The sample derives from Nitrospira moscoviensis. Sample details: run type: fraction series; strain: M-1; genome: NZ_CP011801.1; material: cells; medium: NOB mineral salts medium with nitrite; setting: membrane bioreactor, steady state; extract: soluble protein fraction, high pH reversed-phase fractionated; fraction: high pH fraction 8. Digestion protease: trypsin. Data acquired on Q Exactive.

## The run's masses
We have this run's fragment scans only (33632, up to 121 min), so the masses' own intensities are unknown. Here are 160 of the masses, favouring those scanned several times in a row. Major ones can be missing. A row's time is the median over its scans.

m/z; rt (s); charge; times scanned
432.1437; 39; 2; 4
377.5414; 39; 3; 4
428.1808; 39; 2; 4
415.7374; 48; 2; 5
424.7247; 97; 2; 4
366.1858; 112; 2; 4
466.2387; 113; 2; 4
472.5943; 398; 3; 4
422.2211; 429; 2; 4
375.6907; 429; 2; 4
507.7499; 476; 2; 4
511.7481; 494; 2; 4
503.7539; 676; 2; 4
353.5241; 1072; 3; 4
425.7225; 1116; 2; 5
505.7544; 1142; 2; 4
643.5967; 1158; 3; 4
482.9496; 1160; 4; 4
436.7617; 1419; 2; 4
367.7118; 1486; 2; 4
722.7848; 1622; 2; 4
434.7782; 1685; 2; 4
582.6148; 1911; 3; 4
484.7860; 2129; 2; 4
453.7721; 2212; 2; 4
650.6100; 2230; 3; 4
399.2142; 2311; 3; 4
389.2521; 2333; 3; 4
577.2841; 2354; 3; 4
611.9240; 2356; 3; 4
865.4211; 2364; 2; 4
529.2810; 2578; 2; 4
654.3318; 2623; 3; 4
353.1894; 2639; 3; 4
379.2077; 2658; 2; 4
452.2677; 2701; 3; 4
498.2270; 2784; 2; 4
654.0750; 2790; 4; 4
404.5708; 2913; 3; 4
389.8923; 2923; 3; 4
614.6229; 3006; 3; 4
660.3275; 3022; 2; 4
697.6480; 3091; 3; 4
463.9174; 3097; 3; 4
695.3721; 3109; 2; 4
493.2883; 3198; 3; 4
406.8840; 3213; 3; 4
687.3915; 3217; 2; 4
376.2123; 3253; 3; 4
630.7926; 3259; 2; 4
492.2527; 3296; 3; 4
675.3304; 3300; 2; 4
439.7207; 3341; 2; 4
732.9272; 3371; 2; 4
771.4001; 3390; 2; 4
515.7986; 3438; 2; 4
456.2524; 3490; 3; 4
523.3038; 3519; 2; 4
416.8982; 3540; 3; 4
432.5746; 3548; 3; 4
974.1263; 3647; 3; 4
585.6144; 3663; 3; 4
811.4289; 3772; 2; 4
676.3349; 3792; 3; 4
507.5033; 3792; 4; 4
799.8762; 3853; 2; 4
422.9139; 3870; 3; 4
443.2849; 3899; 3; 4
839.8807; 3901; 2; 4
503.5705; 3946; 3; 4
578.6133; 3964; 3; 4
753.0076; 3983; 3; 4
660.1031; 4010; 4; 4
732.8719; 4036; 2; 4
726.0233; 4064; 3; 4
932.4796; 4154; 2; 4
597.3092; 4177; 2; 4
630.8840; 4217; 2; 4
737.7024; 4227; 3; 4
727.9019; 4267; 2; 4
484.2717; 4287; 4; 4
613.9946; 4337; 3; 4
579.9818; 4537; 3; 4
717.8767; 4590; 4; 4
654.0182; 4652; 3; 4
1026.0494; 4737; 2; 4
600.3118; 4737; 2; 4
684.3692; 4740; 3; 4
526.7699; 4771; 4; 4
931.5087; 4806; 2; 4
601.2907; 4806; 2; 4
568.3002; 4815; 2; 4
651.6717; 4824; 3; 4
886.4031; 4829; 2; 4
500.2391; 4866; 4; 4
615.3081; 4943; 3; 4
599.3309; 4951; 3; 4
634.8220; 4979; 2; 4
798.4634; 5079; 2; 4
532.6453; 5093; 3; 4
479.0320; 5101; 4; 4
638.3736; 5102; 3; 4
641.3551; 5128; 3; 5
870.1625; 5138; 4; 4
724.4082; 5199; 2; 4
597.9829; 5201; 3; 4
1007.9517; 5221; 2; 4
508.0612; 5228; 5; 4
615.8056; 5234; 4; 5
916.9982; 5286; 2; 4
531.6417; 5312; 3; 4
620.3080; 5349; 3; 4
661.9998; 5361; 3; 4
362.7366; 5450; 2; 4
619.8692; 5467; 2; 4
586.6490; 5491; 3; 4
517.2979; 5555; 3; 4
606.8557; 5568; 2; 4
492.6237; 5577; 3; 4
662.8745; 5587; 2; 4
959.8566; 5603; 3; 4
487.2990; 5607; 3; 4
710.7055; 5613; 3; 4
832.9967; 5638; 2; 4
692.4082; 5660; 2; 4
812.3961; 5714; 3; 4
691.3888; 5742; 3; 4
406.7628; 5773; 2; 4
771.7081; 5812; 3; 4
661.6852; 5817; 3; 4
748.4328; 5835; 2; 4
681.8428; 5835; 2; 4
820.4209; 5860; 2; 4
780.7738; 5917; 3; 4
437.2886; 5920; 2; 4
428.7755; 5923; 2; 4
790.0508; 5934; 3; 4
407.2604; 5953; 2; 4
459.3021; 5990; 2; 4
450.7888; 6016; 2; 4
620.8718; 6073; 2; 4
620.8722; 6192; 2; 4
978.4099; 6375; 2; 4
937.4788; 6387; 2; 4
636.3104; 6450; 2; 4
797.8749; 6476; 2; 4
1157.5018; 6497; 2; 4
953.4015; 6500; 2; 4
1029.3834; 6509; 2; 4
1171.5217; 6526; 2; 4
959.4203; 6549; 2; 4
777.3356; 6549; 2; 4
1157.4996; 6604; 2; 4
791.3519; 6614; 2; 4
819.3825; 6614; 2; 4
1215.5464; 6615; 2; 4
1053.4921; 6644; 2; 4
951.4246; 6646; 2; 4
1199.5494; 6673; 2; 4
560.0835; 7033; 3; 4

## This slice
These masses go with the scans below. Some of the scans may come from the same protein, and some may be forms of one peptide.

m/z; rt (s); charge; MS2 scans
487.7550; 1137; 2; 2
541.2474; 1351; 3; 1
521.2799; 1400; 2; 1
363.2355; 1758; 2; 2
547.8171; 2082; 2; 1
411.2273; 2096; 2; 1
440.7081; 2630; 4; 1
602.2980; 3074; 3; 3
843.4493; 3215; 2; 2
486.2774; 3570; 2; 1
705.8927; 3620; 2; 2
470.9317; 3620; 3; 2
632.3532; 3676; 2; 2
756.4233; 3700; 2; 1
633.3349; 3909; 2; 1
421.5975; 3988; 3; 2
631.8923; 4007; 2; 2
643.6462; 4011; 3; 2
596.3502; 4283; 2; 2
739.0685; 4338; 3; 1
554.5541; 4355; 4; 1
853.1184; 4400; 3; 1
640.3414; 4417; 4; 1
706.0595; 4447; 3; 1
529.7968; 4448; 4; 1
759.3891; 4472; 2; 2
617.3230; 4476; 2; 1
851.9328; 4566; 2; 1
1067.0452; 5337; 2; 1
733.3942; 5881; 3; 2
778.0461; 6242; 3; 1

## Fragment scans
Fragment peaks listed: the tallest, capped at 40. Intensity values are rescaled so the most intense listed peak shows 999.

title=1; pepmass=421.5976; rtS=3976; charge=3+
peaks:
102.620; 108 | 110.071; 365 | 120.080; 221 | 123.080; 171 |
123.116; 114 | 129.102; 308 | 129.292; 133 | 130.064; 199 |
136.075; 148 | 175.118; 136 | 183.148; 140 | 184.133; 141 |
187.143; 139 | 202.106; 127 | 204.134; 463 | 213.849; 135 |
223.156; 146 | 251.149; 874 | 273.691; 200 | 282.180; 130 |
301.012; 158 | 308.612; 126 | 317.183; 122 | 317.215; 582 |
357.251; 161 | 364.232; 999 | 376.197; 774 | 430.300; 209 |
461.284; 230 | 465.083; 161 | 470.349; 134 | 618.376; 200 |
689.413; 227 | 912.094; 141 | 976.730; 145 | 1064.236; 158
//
Proposed peptide: LHIPIASTLLGK, 0.99
Annotated peaks: imm H at 110.071; y(1)-H2O at 129.102; y(2) at 204.134; a(2) at 223.156; b(2) at 251.149; int. PIA at 282.180; y(3) at 317.215; b(3) at 364.232; y(4) at 430.300; b(4) at 461.284; y(6) at 618.376; y(7) at 689.413

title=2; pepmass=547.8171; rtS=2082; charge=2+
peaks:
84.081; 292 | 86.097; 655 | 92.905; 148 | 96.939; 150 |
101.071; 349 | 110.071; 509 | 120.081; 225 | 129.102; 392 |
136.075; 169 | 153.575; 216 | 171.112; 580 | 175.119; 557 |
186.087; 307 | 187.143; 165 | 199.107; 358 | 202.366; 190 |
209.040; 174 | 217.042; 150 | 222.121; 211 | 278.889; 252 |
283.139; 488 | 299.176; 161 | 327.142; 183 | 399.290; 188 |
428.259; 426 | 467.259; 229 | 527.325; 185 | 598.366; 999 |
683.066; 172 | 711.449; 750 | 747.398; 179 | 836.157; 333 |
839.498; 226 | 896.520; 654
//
Proposed peptide: TPGQIAVGPVR, 0.99
Annotated peaks: imm L/I at 86.097; imm Q at 101.071; a(2) at 171.112; y(1) at 175.119; int. GQ at 186.087; b(2) at 199.107; int. PGQ at 283.139; y(4) at 428.259; int. PGQIA at 467.259; y(5) at 527.325; y(6) at 598.366; y(7) at 711.449; y(8) at 839.498; y(9) at 896.520

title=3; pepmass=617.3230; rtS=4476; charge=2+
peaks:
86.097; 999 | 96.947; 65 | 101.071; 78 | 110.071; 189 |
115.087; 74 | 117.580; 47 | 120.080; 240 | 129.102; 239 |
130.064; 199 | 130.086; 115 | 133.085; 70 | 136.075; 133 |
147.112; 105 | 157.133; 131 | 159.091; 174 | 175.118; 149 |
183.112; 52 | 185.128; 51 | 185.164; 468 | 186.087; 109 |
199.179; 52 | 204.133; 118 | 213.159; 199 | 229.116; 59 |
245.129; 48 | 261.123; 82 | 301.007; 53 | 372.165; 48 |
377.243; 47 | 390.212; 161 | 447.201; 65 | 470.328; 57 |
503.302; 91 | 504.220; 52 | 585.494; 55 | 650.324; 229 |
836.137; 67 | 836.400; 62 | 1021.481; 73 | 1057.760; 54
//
Proposed peptide: VLGQWPYWGK, 0.99
Annotated peaks: imm L/I at 86.097; imm Q at 101.071; y(1)-H2O at 129.102; y(1)-NH3 at 130.086; imm Y at 136.075; y(1) at 147.112; imm W at 159.091; a(2) at 185.164; int. GQ at 186.087; y(2) at 204.133; b(2) at 213.159; int. PY at 261.123; int. GQW at 372.165; y(3) at 390.212; int. WPY at 447.201; int. PYWG at 504.220; y(5) at 650.324; y(6) at 836.400; y(8) at 1021.481

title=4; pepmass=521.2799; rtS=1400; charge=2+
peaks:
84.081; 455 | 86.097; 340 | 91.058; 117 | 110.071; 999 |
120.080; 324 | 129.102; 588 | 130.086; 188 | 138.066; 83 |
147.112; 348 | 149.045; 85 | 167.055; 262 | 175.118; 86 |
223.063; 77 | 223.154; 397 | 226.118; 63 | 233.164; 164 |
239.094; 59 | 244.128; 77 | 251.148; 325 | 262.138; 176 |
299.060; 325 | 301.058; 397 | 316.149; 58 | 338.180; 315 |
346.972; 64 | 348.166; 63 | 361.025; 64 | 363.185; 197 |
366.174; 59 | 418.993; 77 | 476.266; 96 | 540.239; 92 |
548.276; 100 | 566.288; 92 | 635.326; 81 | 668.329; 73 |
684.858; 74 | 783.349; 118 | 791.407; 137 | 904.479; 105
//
Proposed peptide: HLDTVLTDK, 0.99
Annotated peaks: imm K-NH3 at 84.081; imm L/I at 86.097; imm H at 110.071; y(1)-H2O at 129.102; y(1)-NH3 at 130.086; y(1) at 147.112; a(2) at 223.154; y(2)-H2O at 244.128; b(2) at 251.148; y(2) at 262.138; int. DTV at 316.149; a(3) at 338.180; b(3)-H2O at 348.166; y(3) at 363.185; b(3) at 366.174; y(4) at 476.266; b(5)-H2O at 548.276; b(5) at 566.288; y(7) at 791.407

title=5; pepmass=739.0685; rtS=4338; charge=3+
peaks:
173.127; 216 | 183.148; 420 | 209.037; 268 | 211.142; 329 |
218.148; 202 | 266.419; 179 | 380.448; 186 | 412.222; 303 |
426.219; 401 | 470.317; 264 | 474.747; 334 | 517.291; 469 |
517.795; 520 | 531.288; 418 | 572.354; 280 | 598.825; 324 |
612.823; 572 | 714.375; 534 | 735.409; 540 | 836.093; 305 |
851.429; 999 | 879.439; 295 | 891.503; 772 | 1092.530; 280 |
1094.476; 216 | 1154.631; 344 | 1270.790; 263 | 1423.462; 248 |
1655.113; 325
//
Proposed peptide: SIIREDHPLYVGVYGGLIGR selected as M+1, 0.90
Annotated peaks: a(2) at 173.127; int. PL-CO at 183.148; int. PL at 211.142; b(7) 2+ at 426.219; b(4) at 470.317; b(8) 2+ at 474.747; b(9) 2+ at 531.288; y(6) at 572.354; b(10) 2+ at 612.823; b(6) at 714.375; y(7) at 735.409; b(7) at 851.429; y(9) at 891.503

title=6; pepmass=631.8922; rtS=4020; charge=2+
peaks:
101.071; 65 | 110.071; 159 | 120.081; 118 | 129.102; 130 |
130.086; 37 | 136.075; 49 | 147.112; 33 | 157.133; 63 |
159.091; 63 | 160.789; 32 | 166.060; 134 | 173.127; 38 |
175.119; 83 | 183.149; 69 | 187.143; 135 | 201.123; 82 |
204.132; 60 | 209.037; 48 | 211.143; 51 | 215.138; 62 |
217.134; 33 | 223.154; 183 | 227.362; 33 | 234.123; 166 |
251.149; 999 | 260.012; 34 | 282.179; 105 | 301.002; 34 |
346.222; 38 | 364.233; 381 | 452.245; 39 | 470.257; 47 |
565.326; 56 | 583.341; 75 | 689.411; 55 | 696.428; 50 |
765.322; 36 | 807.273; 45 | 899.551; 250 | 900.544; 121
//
The same neutral mass as scan 1, at another charge. Shared peaks include that scan's b(2), b(3), y(2) and y(7).
Proposed peptide: LHIPIASTLLGK, 0.90
Annotated peaks: imm H at 110.071; y(1)-H2O at 129.102; y(1)-NH3 at 130.086; y(1) at 147.112; int. IP-CO at 183.149; int. TL-CO at 187.143; y(2) at 204.132; int. IP at 211.143; int. TL at 215.138; a(2) at 223.154; b(2) at 251.149; int. PIA at 282.179; b(3)-H2O at 346.222; b(3) at 364.233; int. PIAST at 470.257; int. PIASTL at 583.341; y(7) at 689.411; y(9) at 899.551

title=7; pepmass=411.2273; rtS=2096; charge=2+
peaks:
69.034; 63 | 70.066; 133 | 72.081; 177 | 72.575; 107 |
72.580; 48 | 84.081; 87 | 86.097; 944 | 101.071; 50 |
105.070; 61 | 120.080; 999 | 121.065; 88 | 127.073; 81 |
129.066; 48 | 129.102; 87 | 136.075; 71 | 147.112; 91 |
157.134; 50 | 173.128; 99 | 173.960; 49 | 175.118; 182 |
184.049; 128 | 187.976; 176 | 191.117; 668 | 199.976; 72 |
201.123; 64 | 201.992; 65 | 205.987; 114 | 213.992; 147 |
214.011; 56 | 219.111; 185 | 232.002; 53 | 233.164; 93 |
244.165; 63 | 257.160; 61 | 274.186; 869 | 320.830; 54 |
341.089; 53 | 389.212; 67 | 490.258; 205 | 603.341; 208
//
Proposed peptide: AFITDVR, 0.99
Annotated peaks: imm V at 72.081; imm L/I at 86.097; imm F at 120.080; y(1) at 175.118; a(2) at 191.117; b(2) at 219.111; y(2)-NH3 at 257.160; y(2) at 274.186; y(3) at 389.212; y(4) at 490.258; y(5) at 603.341

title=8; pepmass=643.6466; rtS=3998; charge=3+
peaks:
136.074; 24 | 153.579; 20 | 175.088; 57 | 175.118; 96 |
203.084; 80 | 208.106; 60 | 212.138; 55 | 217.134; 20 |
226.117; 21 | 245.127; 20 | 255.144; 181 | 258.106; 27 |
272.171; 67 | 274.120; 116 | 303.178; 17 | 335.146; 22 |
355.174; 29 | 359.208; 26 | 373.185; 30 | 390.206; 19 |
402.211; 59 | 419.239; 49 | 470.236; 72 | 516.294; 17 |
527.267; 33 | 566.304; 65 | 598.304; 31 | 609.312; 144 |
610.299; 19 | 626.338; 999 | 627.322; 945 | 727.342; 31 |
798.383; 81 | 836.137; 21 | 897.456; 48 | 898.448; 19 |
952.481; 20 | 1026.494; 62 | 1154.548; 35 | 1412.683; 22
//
Proposed peptide: MAALMSGIQEVAEAHSQR, 0.99
Annotated peaks: a(2) at 175.088; y(1) at 175.118; b(2) at 203.084; b(3) at 274.120; y(2) at 303.178; y(6)-H2O 2+ at 355.174; y(3)-NH3 at 373.185; y(3) at 390.206; y(4) at 527.267; y(5) at 598.304; y(6) at 727.342; y(7) at 798.383; y(8) at 897.456; y(9) at 1026.494; y(10) at 1154.548

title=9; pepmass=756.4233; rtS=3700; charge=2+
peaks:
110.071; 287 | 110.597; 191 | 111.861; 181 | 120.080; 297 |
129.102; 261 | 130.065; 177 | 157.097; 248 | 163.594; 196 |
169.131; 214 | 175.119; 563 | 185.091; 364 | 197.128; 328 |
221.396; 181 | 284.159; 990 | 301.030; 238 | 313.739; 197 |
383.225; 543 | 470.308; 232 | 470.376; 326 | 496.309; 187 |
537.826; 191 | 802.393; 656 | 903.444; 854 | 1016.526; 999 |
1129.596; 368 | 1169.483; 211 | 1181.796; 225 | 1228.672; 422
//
Proposed peptide: SPVVLLTGSPGLSER, 0.99
Annotated peaks: a(2) at 157.097; int. PV-CO at 169.131; y(1) at 175.119; b(2) at 185.091; int. PV at 197.128; b(3) at 284.159; b(4) at 383.225; b(5) at 496.309; y(8) at 802.393; y(9) at 903.444; y(10) at 1016.526; y(11) at 1129.596; y(12) at 1228.672

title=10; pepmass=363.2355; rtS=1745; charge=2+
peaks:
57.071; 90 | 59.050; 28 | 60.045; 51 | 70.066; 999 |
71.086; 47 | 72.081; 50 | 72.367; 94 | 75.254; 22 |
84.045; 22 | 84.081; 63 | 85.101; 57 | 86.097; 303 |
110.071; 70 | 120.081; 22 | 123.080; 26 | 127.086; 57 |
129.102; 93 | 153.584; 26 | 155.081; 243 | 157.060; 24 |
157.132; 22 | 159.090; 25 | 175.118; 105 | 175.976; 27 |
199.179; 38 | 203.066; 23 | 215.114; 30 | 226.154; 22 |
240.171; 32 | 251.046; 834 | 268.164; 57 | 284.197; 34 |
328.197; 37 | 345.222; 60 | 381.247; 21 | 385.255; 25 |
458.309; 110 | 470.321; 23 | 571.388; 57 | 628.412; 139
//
Proposed peptide: PGIIIGR, 0.75
Annotated peaks: imm P at 70.066; imm L/I at 86.097; a(2) at 127.086; b(2) at 155.081; y(1) at 175.118; y(2)-NH3 at 215.114; a(3) at 240.171; b(3) at 268.164; int. GII at 284.197; y(3)-NH3 at 328.197; y(3) at 345.222; b(4) at 381.247; y(4) at 458.309; y(5) at 571.388; y(6) at 628.412

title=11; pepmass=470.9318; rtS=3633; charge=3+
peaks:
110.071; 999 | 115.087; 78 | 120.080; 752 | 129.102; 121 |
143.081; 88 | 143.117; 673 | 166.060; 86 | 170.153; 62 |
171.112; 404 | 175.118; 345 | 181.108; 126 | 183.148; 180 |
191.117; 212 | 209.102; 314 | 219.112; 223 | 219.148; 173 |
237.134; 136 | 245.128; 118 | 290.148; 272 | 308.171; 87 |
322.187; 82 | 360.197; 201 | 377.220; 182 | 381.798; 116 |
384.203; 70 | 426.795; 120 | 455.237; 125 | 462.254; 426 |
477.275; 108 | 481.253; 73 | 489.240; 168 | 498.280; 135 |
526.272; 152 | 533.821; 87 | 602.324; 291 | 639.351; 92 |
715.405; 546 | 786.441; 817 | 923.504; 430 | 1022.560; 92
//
Proposed peptide: VAAFVHAILEANR, 0.99
Annotated peaks: imm H at 110.071; int. AA-CO at 115.087; imm F at 120.080; int. AA at 143.081; a(2) at 143.117; b(2) at 171.112; y(1) at 175.118; int. HA-CO at 181.108; int. AF-CO at 191.117; int. HA at 209.102; int. AF at 219.112; int. VH at 237.134; int. AAF at 290.148; int. VHA at 308.171; int. HAI at 322.187; y(3) at 360.197; int. FVH at 384.203; int. AFVH at 455.237; y(8) 2+ at 462.254; y(4) at 489.240; y(5) at 602.324; y(6) at 715.405; y(7) at 786.441; y(8) at 923.504; y(9) at 1022.560

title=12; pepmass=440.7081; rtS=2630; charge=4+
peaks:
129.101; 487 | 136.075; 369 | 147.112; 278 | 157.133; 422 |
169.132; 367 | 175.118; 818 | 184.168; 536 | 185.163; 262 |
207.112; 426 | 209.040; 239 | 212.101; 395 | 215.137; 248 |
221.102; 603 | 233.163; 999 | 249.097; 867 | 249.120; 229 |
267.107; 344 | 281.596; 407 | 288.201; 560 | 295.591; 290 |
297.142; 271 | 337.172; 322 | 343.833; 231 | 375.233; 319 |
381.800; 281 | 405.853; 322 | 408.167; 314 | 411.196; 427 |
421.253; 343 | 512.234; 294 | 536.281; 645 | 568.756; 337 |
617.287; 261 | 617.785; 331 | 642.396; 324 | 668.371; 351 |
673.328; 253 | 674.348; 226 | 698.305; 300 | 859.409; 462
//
Proposed peptide: FIEHPNYGEHDVFR, 0.99
Annotated peaks: imm Y at 136.075; y(1) at 175.118; a(2) at 233.163; y(5) 2+ at 337.172; y(3) at 421.253; y(4) at 536.281; y(9) 2+ at 568.756; y(10) 2+ at 617.287; y(10) 2+ iso1 at 617.785; y(7) at 859.409

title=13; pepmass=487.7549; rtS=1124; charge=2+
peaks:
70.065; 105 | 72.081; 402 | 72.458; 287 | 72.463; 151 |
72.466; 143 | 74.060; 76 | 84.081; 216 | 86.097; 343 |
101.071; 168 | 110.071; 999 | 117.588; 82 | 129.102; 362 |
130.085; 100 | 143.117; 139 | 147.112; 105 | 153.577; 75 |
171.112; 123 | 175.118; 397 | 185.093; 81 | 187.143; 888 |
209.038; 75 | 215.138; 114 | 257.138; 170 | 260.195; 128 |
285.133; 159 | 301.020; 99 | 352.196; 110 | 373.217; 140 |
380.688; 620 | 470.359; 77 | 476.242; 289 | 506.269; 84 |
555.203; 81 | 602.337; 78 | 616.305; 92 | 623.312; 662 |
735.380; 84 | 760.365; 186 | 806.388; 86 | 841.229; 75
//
Proposed peptide: TLHFATER, 0.99
Annotated peaks: a(1) at 74.060; imm L/I at 86.097; imm H at 110.071; y(1) at 175.118; a(2) at 187.143; b(2) at 215.138; int. HF-CO at 257.138; int. HF at 285.133; b(3) at 352.196; y(6) 2+ at 380.688; y(4) at 476.242; y(5) at 623.312; y(6) at 760.365

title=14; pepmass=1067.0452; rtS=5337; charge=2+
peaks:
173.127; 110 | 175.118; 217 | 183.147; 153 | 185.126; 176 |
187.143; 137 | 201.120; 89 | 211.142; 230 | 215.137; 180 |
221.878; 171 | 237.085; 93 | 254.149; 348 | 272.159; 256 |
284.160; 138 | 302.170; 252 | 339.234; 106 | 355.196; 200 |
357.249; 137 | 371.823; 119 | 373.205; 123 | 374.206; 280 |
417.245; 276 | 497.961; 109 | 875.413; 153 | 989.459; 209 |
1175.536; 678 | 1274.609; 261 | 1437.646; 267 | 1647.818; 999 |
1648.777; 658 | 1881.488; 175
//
Proposed peptide: LASLTPIYVWNGANTDLER, 0.98
Annotated peaks: int. SL-CO at 173.127; y(1) at 175.118; int. PI-CO at 183.147; b(2) at 185.126; int. LT-CO at 187.143; int. SL at 201.120; int. PI at 211.142; int. LT at 215.137; b(3)-H2O at 254.149; b(3) at 272.159; int. SLT-H2O at 284.160; int. SLT at 302.170; int. ASLT at 373.205; int. PIY at 374.206; y(3) at 417.245; y(8) at 875.413; y(9) at 989.459; y(10) at 1175.536; y(11) at 1274.609; y(12) at 1437.646; y(14) at 1647.818

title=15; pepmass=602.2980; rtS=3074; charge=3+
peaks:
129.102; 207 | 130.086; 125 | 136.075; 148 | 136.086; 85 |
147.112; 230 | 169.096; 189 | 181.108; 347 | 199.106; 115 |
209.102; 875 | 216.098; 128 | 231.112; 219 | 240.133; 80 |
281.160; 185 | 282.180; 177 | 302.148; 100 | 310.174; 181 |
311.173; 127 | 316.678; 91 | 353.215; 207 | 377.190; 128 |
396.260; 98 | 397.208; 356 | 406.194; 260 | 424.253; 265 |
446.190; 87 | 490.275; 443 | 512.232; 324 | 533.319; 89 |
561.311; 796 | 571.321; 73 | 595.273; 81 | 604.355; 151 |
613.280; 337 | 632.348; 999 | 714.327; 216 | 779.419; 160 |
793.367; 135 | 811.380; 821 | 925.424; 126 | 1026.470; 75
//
Proposed peptide: no peptide assigned

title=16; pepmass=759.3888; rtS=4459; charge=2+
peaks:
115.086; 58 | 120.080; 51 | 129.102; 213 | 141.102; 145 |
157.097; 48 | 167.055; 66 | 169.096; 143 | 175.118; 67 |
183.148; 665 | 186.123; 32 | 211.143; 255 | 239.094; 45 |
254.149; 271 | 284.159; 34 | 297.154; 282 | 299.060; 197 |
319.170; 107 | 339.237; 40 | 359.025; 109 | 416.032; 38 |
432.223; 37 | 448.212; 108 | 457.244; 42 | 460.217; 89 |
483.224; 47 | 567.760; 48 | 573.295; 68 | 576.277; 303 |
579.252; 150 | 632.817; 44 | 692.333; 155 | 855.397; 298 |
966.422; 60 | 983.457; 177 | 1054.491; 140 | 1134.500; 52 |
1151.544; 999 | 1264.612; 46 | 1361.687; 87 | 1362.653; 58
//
Proposed peptide: GVPLPAQYLMESGR, 0.99
Annotated peaks: a(2) at 129.102; int. PA-CO at 141.102; b(2) at 157.097; int. PA at 169.096; y(1) at 175.118; int. PL-CO at 183.148; int. PL at 211.143; b(3) at 254.149; int. PAQ at 297.154; y(3) at 319.170; y(4) at 448.212; int. PAQY at 460.217; y(8)-H2O 2+ at 483.224; y(10)-NH3 2+ at 567.760; y(10) 2+ at 576.277; y(5) at 579.252; y(11) 2+ at 632.817; y(6) at 692.333; y(7) at 855.397; y(8)-NH3 at 966.422; y(8) at 983.457; y(9) at 1054.491; y(10) at 1151.544; y(12) at 1361.687

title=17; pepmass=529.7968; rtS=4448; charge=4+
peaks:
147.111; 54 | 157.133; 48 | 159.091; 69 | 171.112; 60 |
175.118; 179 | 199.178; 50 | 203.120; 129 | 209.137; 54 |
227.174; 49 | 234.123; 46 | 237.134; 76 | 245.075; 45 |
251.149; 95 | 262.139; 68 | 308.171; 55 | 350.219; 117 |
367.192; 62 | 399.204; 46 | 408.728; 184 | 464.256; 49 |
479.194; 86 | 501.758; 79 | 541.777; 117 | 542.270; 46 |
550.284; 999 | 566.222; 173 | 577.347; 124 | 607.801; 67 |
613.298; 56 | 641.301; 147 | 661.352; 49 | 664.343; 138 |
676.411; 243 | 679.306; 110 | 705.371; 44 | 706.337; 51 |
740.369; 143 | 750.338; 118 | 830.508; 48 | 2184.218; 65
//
Proposed peptide: LHVLNVLLDPADRSPGMIR, 0.99
Annotated peaks: y(1) at 175.118; int. LL-CO at 199.178; int. HV-CO at 209.137; int. LL at 227.174; int. HV at 237.134; b(2) at 251.149; b(3) at 350.219; y(10) 3+ at 367.192; int. PGMI at 399.204; y(7) 2+ at 408.728; int. HVLN at 464.256; y(9) 2+ at 501.758; y(10)-NH3 2+ at 541.777; y(10) 2+ at 550.284; b(5) at 577.347; y(11) 2+ at 607.801; y(12) 2+ at 664.343; b(6) at 676.411
Probably mixed in: GHLFDAVVALSGC[+57.0215]DK, charge 3, m/z 530.26; its peaks: y(1) at 147.111; y(2) at 262.139; b(3) at 308.171; y(4) at 479.194; y(5) at 566.222; b(6) at 641.301; y(6) at 679.306; b(7) at 740.369; y(7) at 750.338

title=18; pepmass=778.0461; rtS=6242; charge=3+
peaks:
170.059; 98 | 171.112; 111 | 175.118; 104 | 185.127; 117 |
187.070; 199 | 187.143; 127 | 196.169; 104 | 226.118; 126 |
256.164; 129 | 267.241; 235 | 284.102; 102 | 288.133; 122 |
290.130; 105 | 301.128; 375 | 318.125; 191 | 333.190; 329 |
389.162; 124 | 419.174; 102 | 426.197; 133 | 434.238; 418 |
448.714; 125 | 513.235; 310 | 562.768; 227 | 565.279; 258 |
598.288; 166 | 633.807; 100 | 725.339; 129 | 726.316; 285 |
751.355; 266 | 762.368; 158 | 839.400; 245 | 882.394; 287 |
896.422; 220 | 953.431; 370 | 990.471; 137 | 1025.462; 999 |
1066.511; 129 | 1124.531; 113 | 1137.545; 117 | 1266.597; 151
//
Proposed peptide: YHPDVNLGEVAALAMWMTWK, 0.99
Annotated peaks: int. LG at 171.112; int. AL at 185.127; int. GE at 187.070; int. AAL at 256.164; int. TW at 288.133; int. MW-CO at 290.130; b(2) at 301.128; int. MW at 318.125; y(2) at 333.190; int. AMW at 389.162; int. WMT at 419.174; int. PDVN at 426.197; y(3) at 434.238; b(8) 2+ at 448.714; b(9) 2+ at 513.235; b(10) 2+ at 562.768; y(4) at 565.279; b(11) 2+ at 598.288; b(12) 2+ at 633.807; b(6) at 726.316; y(5) at 751.355; b(7) at 839.400; y(6) at 882.394; b(8) at 896.422; y(7) at 953.431; b(9) at 1025.462; y(8) at 1066.511; b(10) at 1124.531; y(9) at 1137.545; b(12) at 1266.597

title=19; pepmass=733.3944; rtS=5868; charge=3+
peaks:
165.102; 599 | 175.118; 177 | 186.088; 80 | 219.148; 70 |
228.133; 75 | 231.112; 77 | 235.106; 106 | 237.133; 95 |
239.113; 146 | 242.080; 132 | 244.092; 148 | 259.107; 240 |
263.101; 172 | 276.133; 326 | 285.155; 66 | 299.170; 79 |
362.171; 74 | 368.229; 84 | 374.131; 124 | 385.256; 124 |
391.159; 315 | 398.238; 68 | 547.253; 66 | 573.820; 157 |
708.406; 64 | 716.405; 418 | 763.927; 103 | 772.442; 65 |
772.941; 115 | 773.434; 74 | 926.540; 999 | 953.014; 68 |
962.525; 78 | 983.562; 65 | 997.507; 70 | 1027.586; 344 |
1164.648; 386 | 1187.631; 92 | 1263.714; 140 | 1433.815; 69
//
Proposed peptide: FQDFVQGLVHTPLPSFPLR, 0.99
Annotated peaks: y(1) at 175.118; int. QG at 186.088; int. VQ at 228.133; int. SF at 235.106; int. VH at 237.133; int. HT at 239.113; int. QD at 244.092; b(2)-NH3 at 259.107; int. DF at 263.101; b(2) at 276.133; int. VQG at 285.155; int. QGL at 299.170; int. DFV at 362.171; y(3)-NH3 at 368.229; b(3)-NH3 at 374.131; y(3) at 385.256; b(3) at 391.159; int. VQGL at 398.238; y(10)-H2O 2+ at 573.820; y(13)-H2O 2+ at 708.406; y(6) at 716.405; y(14)-H2O 2+ at 772.442; y(14)-H2O 2+ iso1 at 772.941; y(8) at 926.540; y(17)-H2O 2+ at 953.014; y(9) at 1027.586; y(10) at 1164.648; y(11) at 1263.714; y(13) at 1433.815

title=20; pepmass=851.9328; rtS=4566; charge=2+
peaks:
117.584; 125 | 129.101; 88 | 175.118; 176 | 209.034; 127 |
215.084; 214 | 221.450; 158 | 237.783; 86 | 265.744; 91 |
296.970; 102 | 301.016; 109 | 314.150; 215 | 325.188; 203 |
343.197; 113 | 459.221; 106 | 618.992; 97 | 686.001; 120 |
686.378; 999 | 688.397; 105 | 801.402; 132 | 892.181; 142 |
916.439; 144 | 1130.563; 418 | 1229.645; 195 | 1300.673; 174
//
Proposed peptide: MTVAAVTLDDPLTAER, 0.90
Annotated peaks: y(1) at 175.118; b(2)-H2O at 215.084; b(3)-H2O at 314.150; int. TVAA at 343.197; y(4)-NH3 at 459.221; y(6) at 686.378; y(7) at 801.402; y(8) at 916.439; y(10) at 1130.563; y(11) at 1229.645; y(12) at 1300.673

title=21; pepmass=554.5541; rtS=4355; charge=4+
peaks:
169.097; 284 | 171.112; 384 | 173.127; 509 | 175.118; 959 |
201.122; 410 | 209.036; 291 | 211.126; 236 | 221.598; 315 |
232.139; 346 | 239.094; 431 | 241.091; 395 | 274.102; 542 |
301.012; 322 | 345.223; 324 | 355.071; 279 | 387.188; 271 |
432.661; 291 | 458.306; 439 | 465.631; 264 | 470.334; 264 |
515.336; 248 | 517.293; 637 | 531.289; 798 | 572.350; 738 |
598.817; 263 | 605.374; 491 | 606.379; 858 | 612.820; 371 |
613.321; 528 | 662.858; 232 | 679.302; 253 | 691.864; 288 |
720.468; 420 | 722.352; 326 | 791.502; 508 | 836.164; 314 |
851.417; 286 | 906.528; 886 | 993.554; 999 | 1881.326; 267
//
Proposed peptide: SIIREDHPLYVGVYGGLIGR selected as M+1, 0.90
Annotated peaks: a(2) at 173.127; y(1) at 175.118; b(2) at 201.122; y(2) at 232.139; y(3) at 345.223; y(4) at 458.306; b(9) 2+ at 531.289; y(6) at 572.350; b(10) 2+ at 612.820; b(10) 2+ iso1 at 613.321

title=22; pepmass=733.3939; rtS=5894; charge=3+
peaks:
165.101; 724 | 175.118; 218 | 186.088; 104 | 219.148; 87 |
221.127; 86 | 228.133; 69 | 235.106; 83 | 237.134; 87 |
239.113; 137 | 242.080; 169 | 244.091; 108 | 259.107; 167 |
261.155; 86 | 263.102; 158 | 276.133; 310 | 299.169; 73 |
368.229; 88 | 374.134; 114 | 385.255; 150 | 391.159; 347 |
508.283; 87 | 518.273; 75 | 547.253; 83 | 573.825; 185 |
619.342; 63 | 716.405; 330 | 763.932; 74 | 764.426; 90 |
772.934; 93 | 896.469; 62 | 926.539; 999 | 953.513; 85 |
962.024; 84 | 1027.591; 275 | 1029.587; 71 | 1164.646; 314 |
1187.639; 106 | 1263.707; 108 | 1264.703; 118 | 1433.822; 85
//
The same precursor as scan 19 and at about the same time. The peaks in common include scan 19's y(1), y(3), y(6), y(8), y(9), y(10), y(11) and y(13).
Proposed peptide: FQDFVQGLVHTPLPSFPLR, 0.99
Annotated peaks: y(1) at 175.118; int. QG at 186.088; int. VQ at 228.133; int. SF at 235.106; int. VH at 237.134; int. HT at 239.113; int. QD at 244.091; b(2)-NH3 at 259.107; int. DF at 263.102; b(2) at 276.133; int. QGL at 299.169; y(3)-NH3 at 368.229; b(3)-NH3 at 374.134; y(3) at 385.255; b(3) at 391.159; y(10)-H2O 2+ at 573.825; y(6) at 716.405; y(14)-NH3 2+ at 772.934; y(8) at 926.539; y(17)-NH3 2+ at 953.513; y(17) 2+ at 962.024; y(9) at 1027.591; y(10) at 1164.646; y(11) at 1263.707; y(11) iso1 at 1264.703; y(13) at 1433.822

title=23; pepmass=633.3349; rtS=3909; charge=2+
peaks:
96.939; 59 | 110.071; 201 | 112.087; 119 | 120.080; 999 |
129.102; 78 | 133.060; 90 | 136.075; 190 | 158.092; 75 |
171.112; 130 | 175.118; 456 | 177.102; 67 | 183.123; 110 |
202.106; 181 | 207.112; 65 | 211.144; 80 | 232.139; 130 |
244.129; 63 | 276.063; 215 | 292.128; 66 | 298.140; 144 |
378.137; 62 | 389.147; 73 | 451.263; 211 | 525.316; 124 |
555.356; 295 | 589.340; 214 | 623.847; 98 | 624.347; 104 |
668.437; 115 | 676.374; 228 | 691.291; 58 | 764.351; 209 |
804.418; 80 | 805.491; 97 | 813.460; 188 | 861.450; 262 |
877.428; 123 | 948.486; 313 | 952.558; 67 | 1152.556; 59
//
Proposed peptide: LGFSGQSPFLGR, 0.99
Annotated peaks: imm R-NH3 at 112.087; imm F at 120.080; y(1)-NH3 at 158.092; b(2) at 171.112; y(1) at 175.118; y(2) at 232.139; int. GFS at 292.128; y(5) at 589.340; y(6) at 676.374; y(8) at 861.450; y(9) at 948.486

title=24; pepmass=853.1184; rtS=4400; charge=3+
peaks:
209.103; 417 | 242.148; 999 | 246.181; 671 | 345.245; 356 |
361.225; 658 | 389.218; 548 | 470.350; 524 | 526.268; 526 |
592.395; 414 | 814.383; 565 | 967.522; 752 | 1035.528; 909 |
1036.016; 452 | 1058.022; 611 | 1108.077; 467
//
Proposed peptide: VAAFVHAILEANRNNYTDNVVVK, 0.90
Annotated peaks: int. HA at 209.103; b(3) at 242.148; y(2) at 246.181; y(3) at 345.245; b(4) at 389.218; y(9) 2+ at 526.268; y(18) 2+ at 1035.528

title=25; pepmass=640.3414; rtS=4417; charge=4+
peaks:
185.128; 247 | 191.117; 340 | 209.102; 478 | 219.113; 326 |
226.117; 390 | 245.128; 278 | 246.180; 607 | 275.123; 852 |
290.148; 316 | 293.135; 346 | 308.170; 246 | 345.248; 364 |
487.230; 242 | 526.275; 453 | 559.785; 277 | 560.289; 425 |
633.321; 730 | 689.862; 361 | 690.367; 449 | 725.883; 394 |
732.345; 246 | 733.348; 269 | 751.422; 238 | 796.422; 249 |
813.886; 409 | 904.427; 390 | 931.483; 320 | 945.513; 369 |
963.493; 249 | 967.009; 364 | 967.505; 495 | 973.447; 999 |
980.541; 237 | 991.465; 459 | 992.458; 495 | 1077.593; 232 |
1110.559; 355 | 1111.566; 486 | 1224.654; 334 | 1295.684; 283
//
Proposed peptide: VAAFVHAILEANRNNYTDNVVVK selected as M+1, 0.50
Annotated peaks: y(2) at 246.180; y(3) at 345.248; y(9) 2+ at 526.275; y(21) 3+ at 796.422; y(16) 2+ at 931.483; y(17) 2+ at 967.009; y(17) 2+ iso1 at 967.505

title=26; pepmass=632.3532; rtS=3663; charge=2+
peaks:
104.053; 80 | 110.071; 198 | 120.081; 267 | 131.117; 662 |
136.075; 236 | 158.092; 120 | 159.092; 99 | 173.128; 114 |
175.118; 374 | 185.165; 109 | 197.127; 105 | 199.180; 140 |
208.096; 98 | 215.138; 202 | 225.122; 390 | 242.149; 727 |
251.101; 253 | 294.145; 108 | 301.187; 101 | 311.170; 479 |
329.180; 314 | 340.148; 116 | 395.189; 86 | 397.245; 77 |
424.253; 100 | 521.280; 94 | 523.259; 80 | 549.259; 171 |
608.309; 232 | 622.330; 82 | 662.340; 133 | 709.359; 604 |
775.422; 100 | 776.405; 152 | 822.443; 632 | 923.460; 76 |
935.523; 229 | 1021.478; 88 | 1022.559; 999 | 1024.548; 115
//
Proposed peptide: LQSIITSAFQR, 0.99
Annotated peaks: imm F at 120.081; y(1)-NH3 at 158.092; y(1) at 175.118; int. IT-H2O at 197.127; int. IT at 215.138; b(2)-NH3 at 225.122; b(2) at 242.149; a(3) at 301.187; b(3)-H2O at 311.170; b(3) at 329.180; b(4)-H2O at 424.253; y(4) at 521.280; y(5) at 608.309; y(6) at 709.359; y(7) at 822.443; y(8) at 935.523; y(9) at 1022.559

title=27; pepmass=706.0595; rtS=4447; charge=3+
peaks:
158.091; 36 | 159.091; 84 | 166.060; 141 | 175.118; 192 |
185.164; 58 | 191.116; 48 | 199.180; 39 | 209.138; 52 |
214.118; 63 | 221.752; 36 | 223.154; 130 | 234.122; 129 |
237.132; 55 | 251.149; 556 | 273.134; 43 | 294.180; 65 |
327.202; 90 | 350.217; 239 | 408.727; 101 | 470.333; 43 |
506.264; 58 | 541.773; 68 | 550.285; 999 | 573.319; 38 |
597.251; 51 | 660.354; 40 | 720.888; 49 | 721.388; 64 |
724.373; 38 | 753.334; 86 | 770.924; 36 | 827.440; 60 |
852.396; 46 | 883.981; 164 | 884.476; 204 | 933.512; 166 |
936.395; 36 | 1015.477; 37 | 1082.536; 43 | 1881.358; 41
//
The same neutral mass as scan 17, in a different charge state and at about the same time. Recurring here: that scan's b(2), b(3), y(1), y(7) 2+ and y(10) 2+.
Proposed peptide: LHVLNVLLDPADRSPGMIR, 0.99
Annotated peaks: y(1)-NH3 at 158.091; y(1) at 175.118; int. HV-CO at 209.138; int. NV at 214.118; a(2) at 223.154; int. HV at 237.132; b(2) at 251.149; int. VLN at 327.202; b(3) at 350.217; y(7) 2+ at 408.727; y(10)-NH3 2+ at 541.773; y(10) 2+ at 550.285; y(5) at 573.319; y(6) at 660.354; y(13) 2+ at 720.888; y(13) 2+ iso1 at 721.388; y(15) 2+ at 827.440; y(16) 2+ at 883.981; y(16) 2+ iso1 at 884.476; y(17) 2+ at 933.512; y(10)-NH3 at 1082.536

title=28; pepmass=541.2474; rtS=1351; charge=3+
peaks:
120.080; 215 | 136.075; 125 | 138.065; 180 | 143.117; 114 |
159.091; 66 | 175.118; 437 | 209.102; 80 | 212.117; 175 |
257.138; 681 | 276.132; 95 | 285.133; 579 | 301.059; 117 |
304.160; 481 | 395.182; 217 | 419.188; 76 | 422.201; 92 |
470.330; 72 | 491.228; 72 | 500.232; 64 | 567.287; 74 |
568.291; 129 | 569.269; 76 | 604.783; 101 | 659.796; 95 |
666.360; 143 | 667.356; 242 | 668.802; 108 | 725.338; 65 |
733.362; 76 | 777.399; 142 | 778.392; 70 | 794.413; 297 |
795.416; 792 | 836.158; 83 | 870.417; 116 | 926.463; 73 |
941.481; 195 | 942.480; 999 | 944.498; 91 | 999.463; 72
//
Proposed peptide: DGIEAHEHWKDER, 0.99
Annotated peaks: imm W at 159.091; y(1) at 175.118; y(2) at 304.160; y(3) at 419.188; y(7)-H2O 2+ at 491.228; y(7) 2+ at 500.232; b(11) 2+ at 659.796; y(10) 2+ at 668.802; y(11) 2+ at 725.338; y(5) at 733.362; y(6) at 870.417; y(7) at 999.463

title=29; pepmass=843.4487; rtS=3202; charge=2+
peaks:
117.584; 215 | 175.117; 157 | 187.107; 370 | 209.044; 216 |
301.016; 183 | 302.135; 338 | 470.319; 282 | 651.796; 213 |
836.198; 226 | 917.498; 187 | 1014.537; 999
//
Proposed peptide: SVITEAAPPADSSVTLK, 0.60
Annotated peaks: b(2) at 187.107; int. TEA at 302.135; y(9) at 917.498; y(10) at 1014.537

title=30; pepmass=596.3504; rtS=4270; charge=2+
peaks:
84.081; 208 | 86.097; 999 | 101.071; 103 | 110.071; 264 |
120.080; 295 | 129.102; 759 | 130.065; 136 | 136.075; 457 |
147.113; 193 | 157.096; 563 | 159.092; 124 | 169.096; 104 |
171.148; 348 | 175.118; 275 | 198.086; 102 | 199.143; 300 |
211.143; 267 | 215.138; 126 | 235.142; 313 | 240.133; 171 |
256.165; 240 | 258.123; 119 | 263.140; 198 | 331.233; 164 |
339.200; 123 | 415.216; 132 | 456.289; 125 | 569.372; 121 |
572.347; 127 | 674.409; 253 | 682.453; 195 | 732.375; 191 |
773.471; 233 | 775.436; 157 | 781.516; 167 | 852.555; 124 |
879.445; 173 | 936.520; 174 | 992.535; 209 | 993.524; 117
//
Proposed peptide: GVVYVTLEALK, 0.99
Annotated peaks: imm K-NH3 at 84.081; imm L/I at 86.097; a(2) at 129.102; imm Y at 136.075; y(1) at 147.113; b(2) at 157.096; int. TL at 215.138; int. VY-CO at 235.142; b(3) at 256.165; int. VY at 263.140; y(3) at 331.233; int. TLEA at 415.216; y(6) at 674.409; y(7) at 773.471
Probably mixed in: VVLFC[+57.0215]GGLGLR, charge 2, m/z 595.84; its peaks: y(1) at 175.118; b(2) at 199.143; y(6) at 572.347; y(7) at 732.375; y(8) at 879.445; y(9) at 992.535

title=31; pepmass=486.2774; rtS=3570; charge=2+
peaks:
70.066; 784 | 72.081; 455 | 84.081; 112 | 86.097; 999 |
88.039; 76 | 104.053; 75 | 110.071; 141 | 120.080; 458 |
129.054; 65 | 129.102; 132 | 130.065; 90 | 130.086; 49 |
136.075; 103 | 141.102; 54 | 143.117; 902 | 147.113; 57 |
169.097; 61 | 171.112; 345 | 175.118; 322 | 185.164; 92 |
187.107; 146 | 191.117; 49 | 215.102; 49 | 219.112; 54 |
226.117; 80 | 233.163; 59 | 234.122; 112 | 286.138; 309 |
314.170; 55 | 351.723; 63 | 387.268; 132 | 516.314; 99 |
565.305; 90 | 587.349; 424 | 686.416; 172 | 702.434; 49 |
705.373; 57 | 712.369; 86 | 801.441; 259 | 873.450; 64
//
Proposed peptide: GLDVAELVR, 0.99
Annotated peaks: imm V at 72.081; imm L/I at 86.097; imm D at 88.039; a(2) at 143.117; b(2) at 171.112; y(1) at 175.118; int. DV-CO at 187.107; int. DV at 215.102; b(3) at 286.138; int. AEL at 314.170; y(3) at 387.268; y(4) at 516.314; y(5) at 587.349; y(6) at 686.416; y(7) at 801.441

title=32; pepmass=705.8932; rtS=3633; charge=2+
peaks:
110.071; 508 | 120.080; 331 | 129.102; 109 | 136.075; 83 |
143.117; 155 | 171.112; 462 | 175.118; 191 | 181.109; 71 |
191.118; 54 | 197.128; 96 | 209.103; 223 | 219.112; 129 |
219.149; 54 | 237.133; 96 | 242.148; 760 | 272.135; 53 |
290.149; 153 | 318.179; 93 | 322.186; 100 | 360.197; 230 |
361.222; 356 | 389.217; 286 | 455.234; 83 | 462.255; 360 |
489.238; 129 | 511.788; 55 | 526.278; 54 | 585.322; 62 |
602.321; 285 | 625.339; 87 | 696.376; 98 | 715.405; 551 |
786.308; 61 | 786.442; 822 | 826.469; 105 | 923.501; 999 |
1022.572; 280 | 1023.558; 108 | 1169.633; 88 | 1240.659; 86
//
The same neutral mass as scan 11, at another charge and at about the same time. Shared peaks include that scan's y(3), y(4), y(5), y(6), y(7), y(8), y(8) 2+ and y(9).
Proposed peptide: VAAFVHAILEANR, 0.99
Annotated peaks: imm H at 110.071; imm F at 120.080; a(2) at 143.117; b(2) at 171.112; y(1) at 175.118; int. HA-CO at 181.109; int. AF-CO at 191.118; int. HA at 209.103; int. AF at 219.112; int. VH at 237.133; b(3) at 242.148; y(2)-NH3 at 272.135; int. AAF at 290.149; int. AFV at 318.179; int. HAI at 322.186; y(3) at 360.197; a(4) at 361.222; b(4) at 389.217; int. AFVH at 455.234; y(8) 2+ at 462.255; y(4) at 489.238; y(9) 2+ at 511.788; y(10) 2+ at 585.322; y(5) at 602.321; b(6) at 625.339; b(7) at 696.376; y(6) at 715.405; y(7) at 786.442; y(8) at 923.501; y(9) at 1022.572; y(10) at 1169.633

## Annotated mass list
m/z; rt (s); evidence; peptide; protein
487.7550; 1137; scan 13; TLHFATER; gdhA
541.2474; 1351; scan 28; DGIEAHEHWKDER; Tll0287-like domain-containing protein (A0A0K2G9E0)
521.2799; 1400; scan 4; HLDTVLTDK; cfp
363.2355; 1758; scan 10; PGIIIGR (uncertain); -
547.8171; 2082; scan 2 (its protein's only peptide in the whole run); TPGQIAVGPVR; Uncharacterized protein (A0A0K2G7X9) (rests on one peptide)
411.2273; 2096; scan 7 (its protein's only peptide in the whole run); AFITDVR; secE (rests on one peptide)
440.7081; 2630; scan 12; FIEHPNYGEHDVFR; Uncharacterized protein (A0A0K2G9D2)
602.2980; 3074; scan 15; unassigned; -
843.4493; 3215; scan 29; SVITEAAPPADSSVTLK (uncertain); cfp, if the peptide is right
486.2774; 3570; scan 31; GLDVAELVR; gdhA
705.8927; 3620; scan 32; VAAFVHAILEANR; Tll0287-like domain-containing protein (A0A0K2G9E0)
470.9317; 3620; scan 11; VAAFVHAILEANR; Tll0287-like domain-containing protein (A0A0K2G9E0)
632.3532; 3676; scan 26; LQSIITSAFQR; gdhA
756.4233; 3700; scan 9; SPVVLLTGSPGLSER; cfp
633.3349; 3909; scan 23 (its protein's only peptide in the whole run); LGFSGQSPFLGR; Acyloxyacyl hydrolase (A0A0K2GA25) (rests on one peptide)
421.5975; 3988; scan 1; LHIPIASTLLGK; cfp
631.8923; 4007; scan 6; LHIPIASTLLGK; cfp
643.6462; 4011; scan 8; MAALMSGIQEVAEAHSQR; gdhA
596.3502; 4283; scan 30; GVVYVTLEALK; gdhA
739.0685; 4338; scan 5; SIIREDHPLYVGVYGGLIGR selected as M+1; cfp
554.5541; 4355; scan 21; SIIREDHPLYVGVYGGLIGR selected as M+1; cfp
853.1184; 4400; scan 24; VAAFVHAILEANRNNYTDNVVVK; Tll0287-like domain-containing protein (A0A0K2G9E0)
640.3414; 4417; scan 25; VAAFVHAILEANRNNYTDNVVVK selected as M+1 (uncertain); Tll0287-like domain-containing protein (A0A0K2G9E0), if the peptide is right
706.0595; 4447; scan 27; LHVLNVLLDPADRSPGMIR; cfp
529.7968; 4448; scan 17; LHVLNVLLDPADRSPGMIR; cfp
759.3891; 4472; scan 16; GVPLPAQYLMESGR; Tll0287-like domain-containing protein (A0A0K2G9E0)
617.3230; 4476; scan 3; VLGQWPYWGK; Uncharacterized protein (A0A0K2G9D2)
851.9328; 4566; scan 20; MTVAAVTLDDPLTAER; cfp
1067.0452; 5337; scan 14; LASLTPIYVWNGANTDLER; Tll0287-like domain-containing protein (A0A0K2G9E0)
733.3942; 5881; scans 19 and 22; FQDFVQGLVHTPLPSFPLR; cfp
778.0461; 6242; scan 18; YHPDVNLGEVAALAMWMTWK; gdhA

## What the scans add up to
- Scans 1, 4, 5, 6, 9, 17, 19, 20, 21, 22 and 27: 7 peptides of Pyruvate decarboxylase (cfp, A0A0K2GF34). These scans cover residues 93-107, 130-145, 234-265, 323-341, 368-376 and 519-537 of its 551 residues. Scan 29 may belong here too.
- Scans 3 and 12: 2 peptides of Uncharacterized protein (NITMOv2_0781, A0A0K2G9D2). These scans cover residues 294-303 and 382-395 of its 470 residues.
- Scans 8, 13, 18, 26, 30 and 31: 6 peptides of Glutamate dehydrogenase (gdhA, A0A0K2G876). These scans cover residues 76-95, 194-204, 253-261, 373-391 and 397-414 of its 418 residues.
- Scans 11, 14, 16, 24, 28 and 32: 5 peptides of Tll0287-like domain-containing protein (NITMOv2_1038, A0A0K2G9E0). These scans cover residues 43-65, 69-95 and 108-126 of its 197 residues. Scan 25 may belong here too.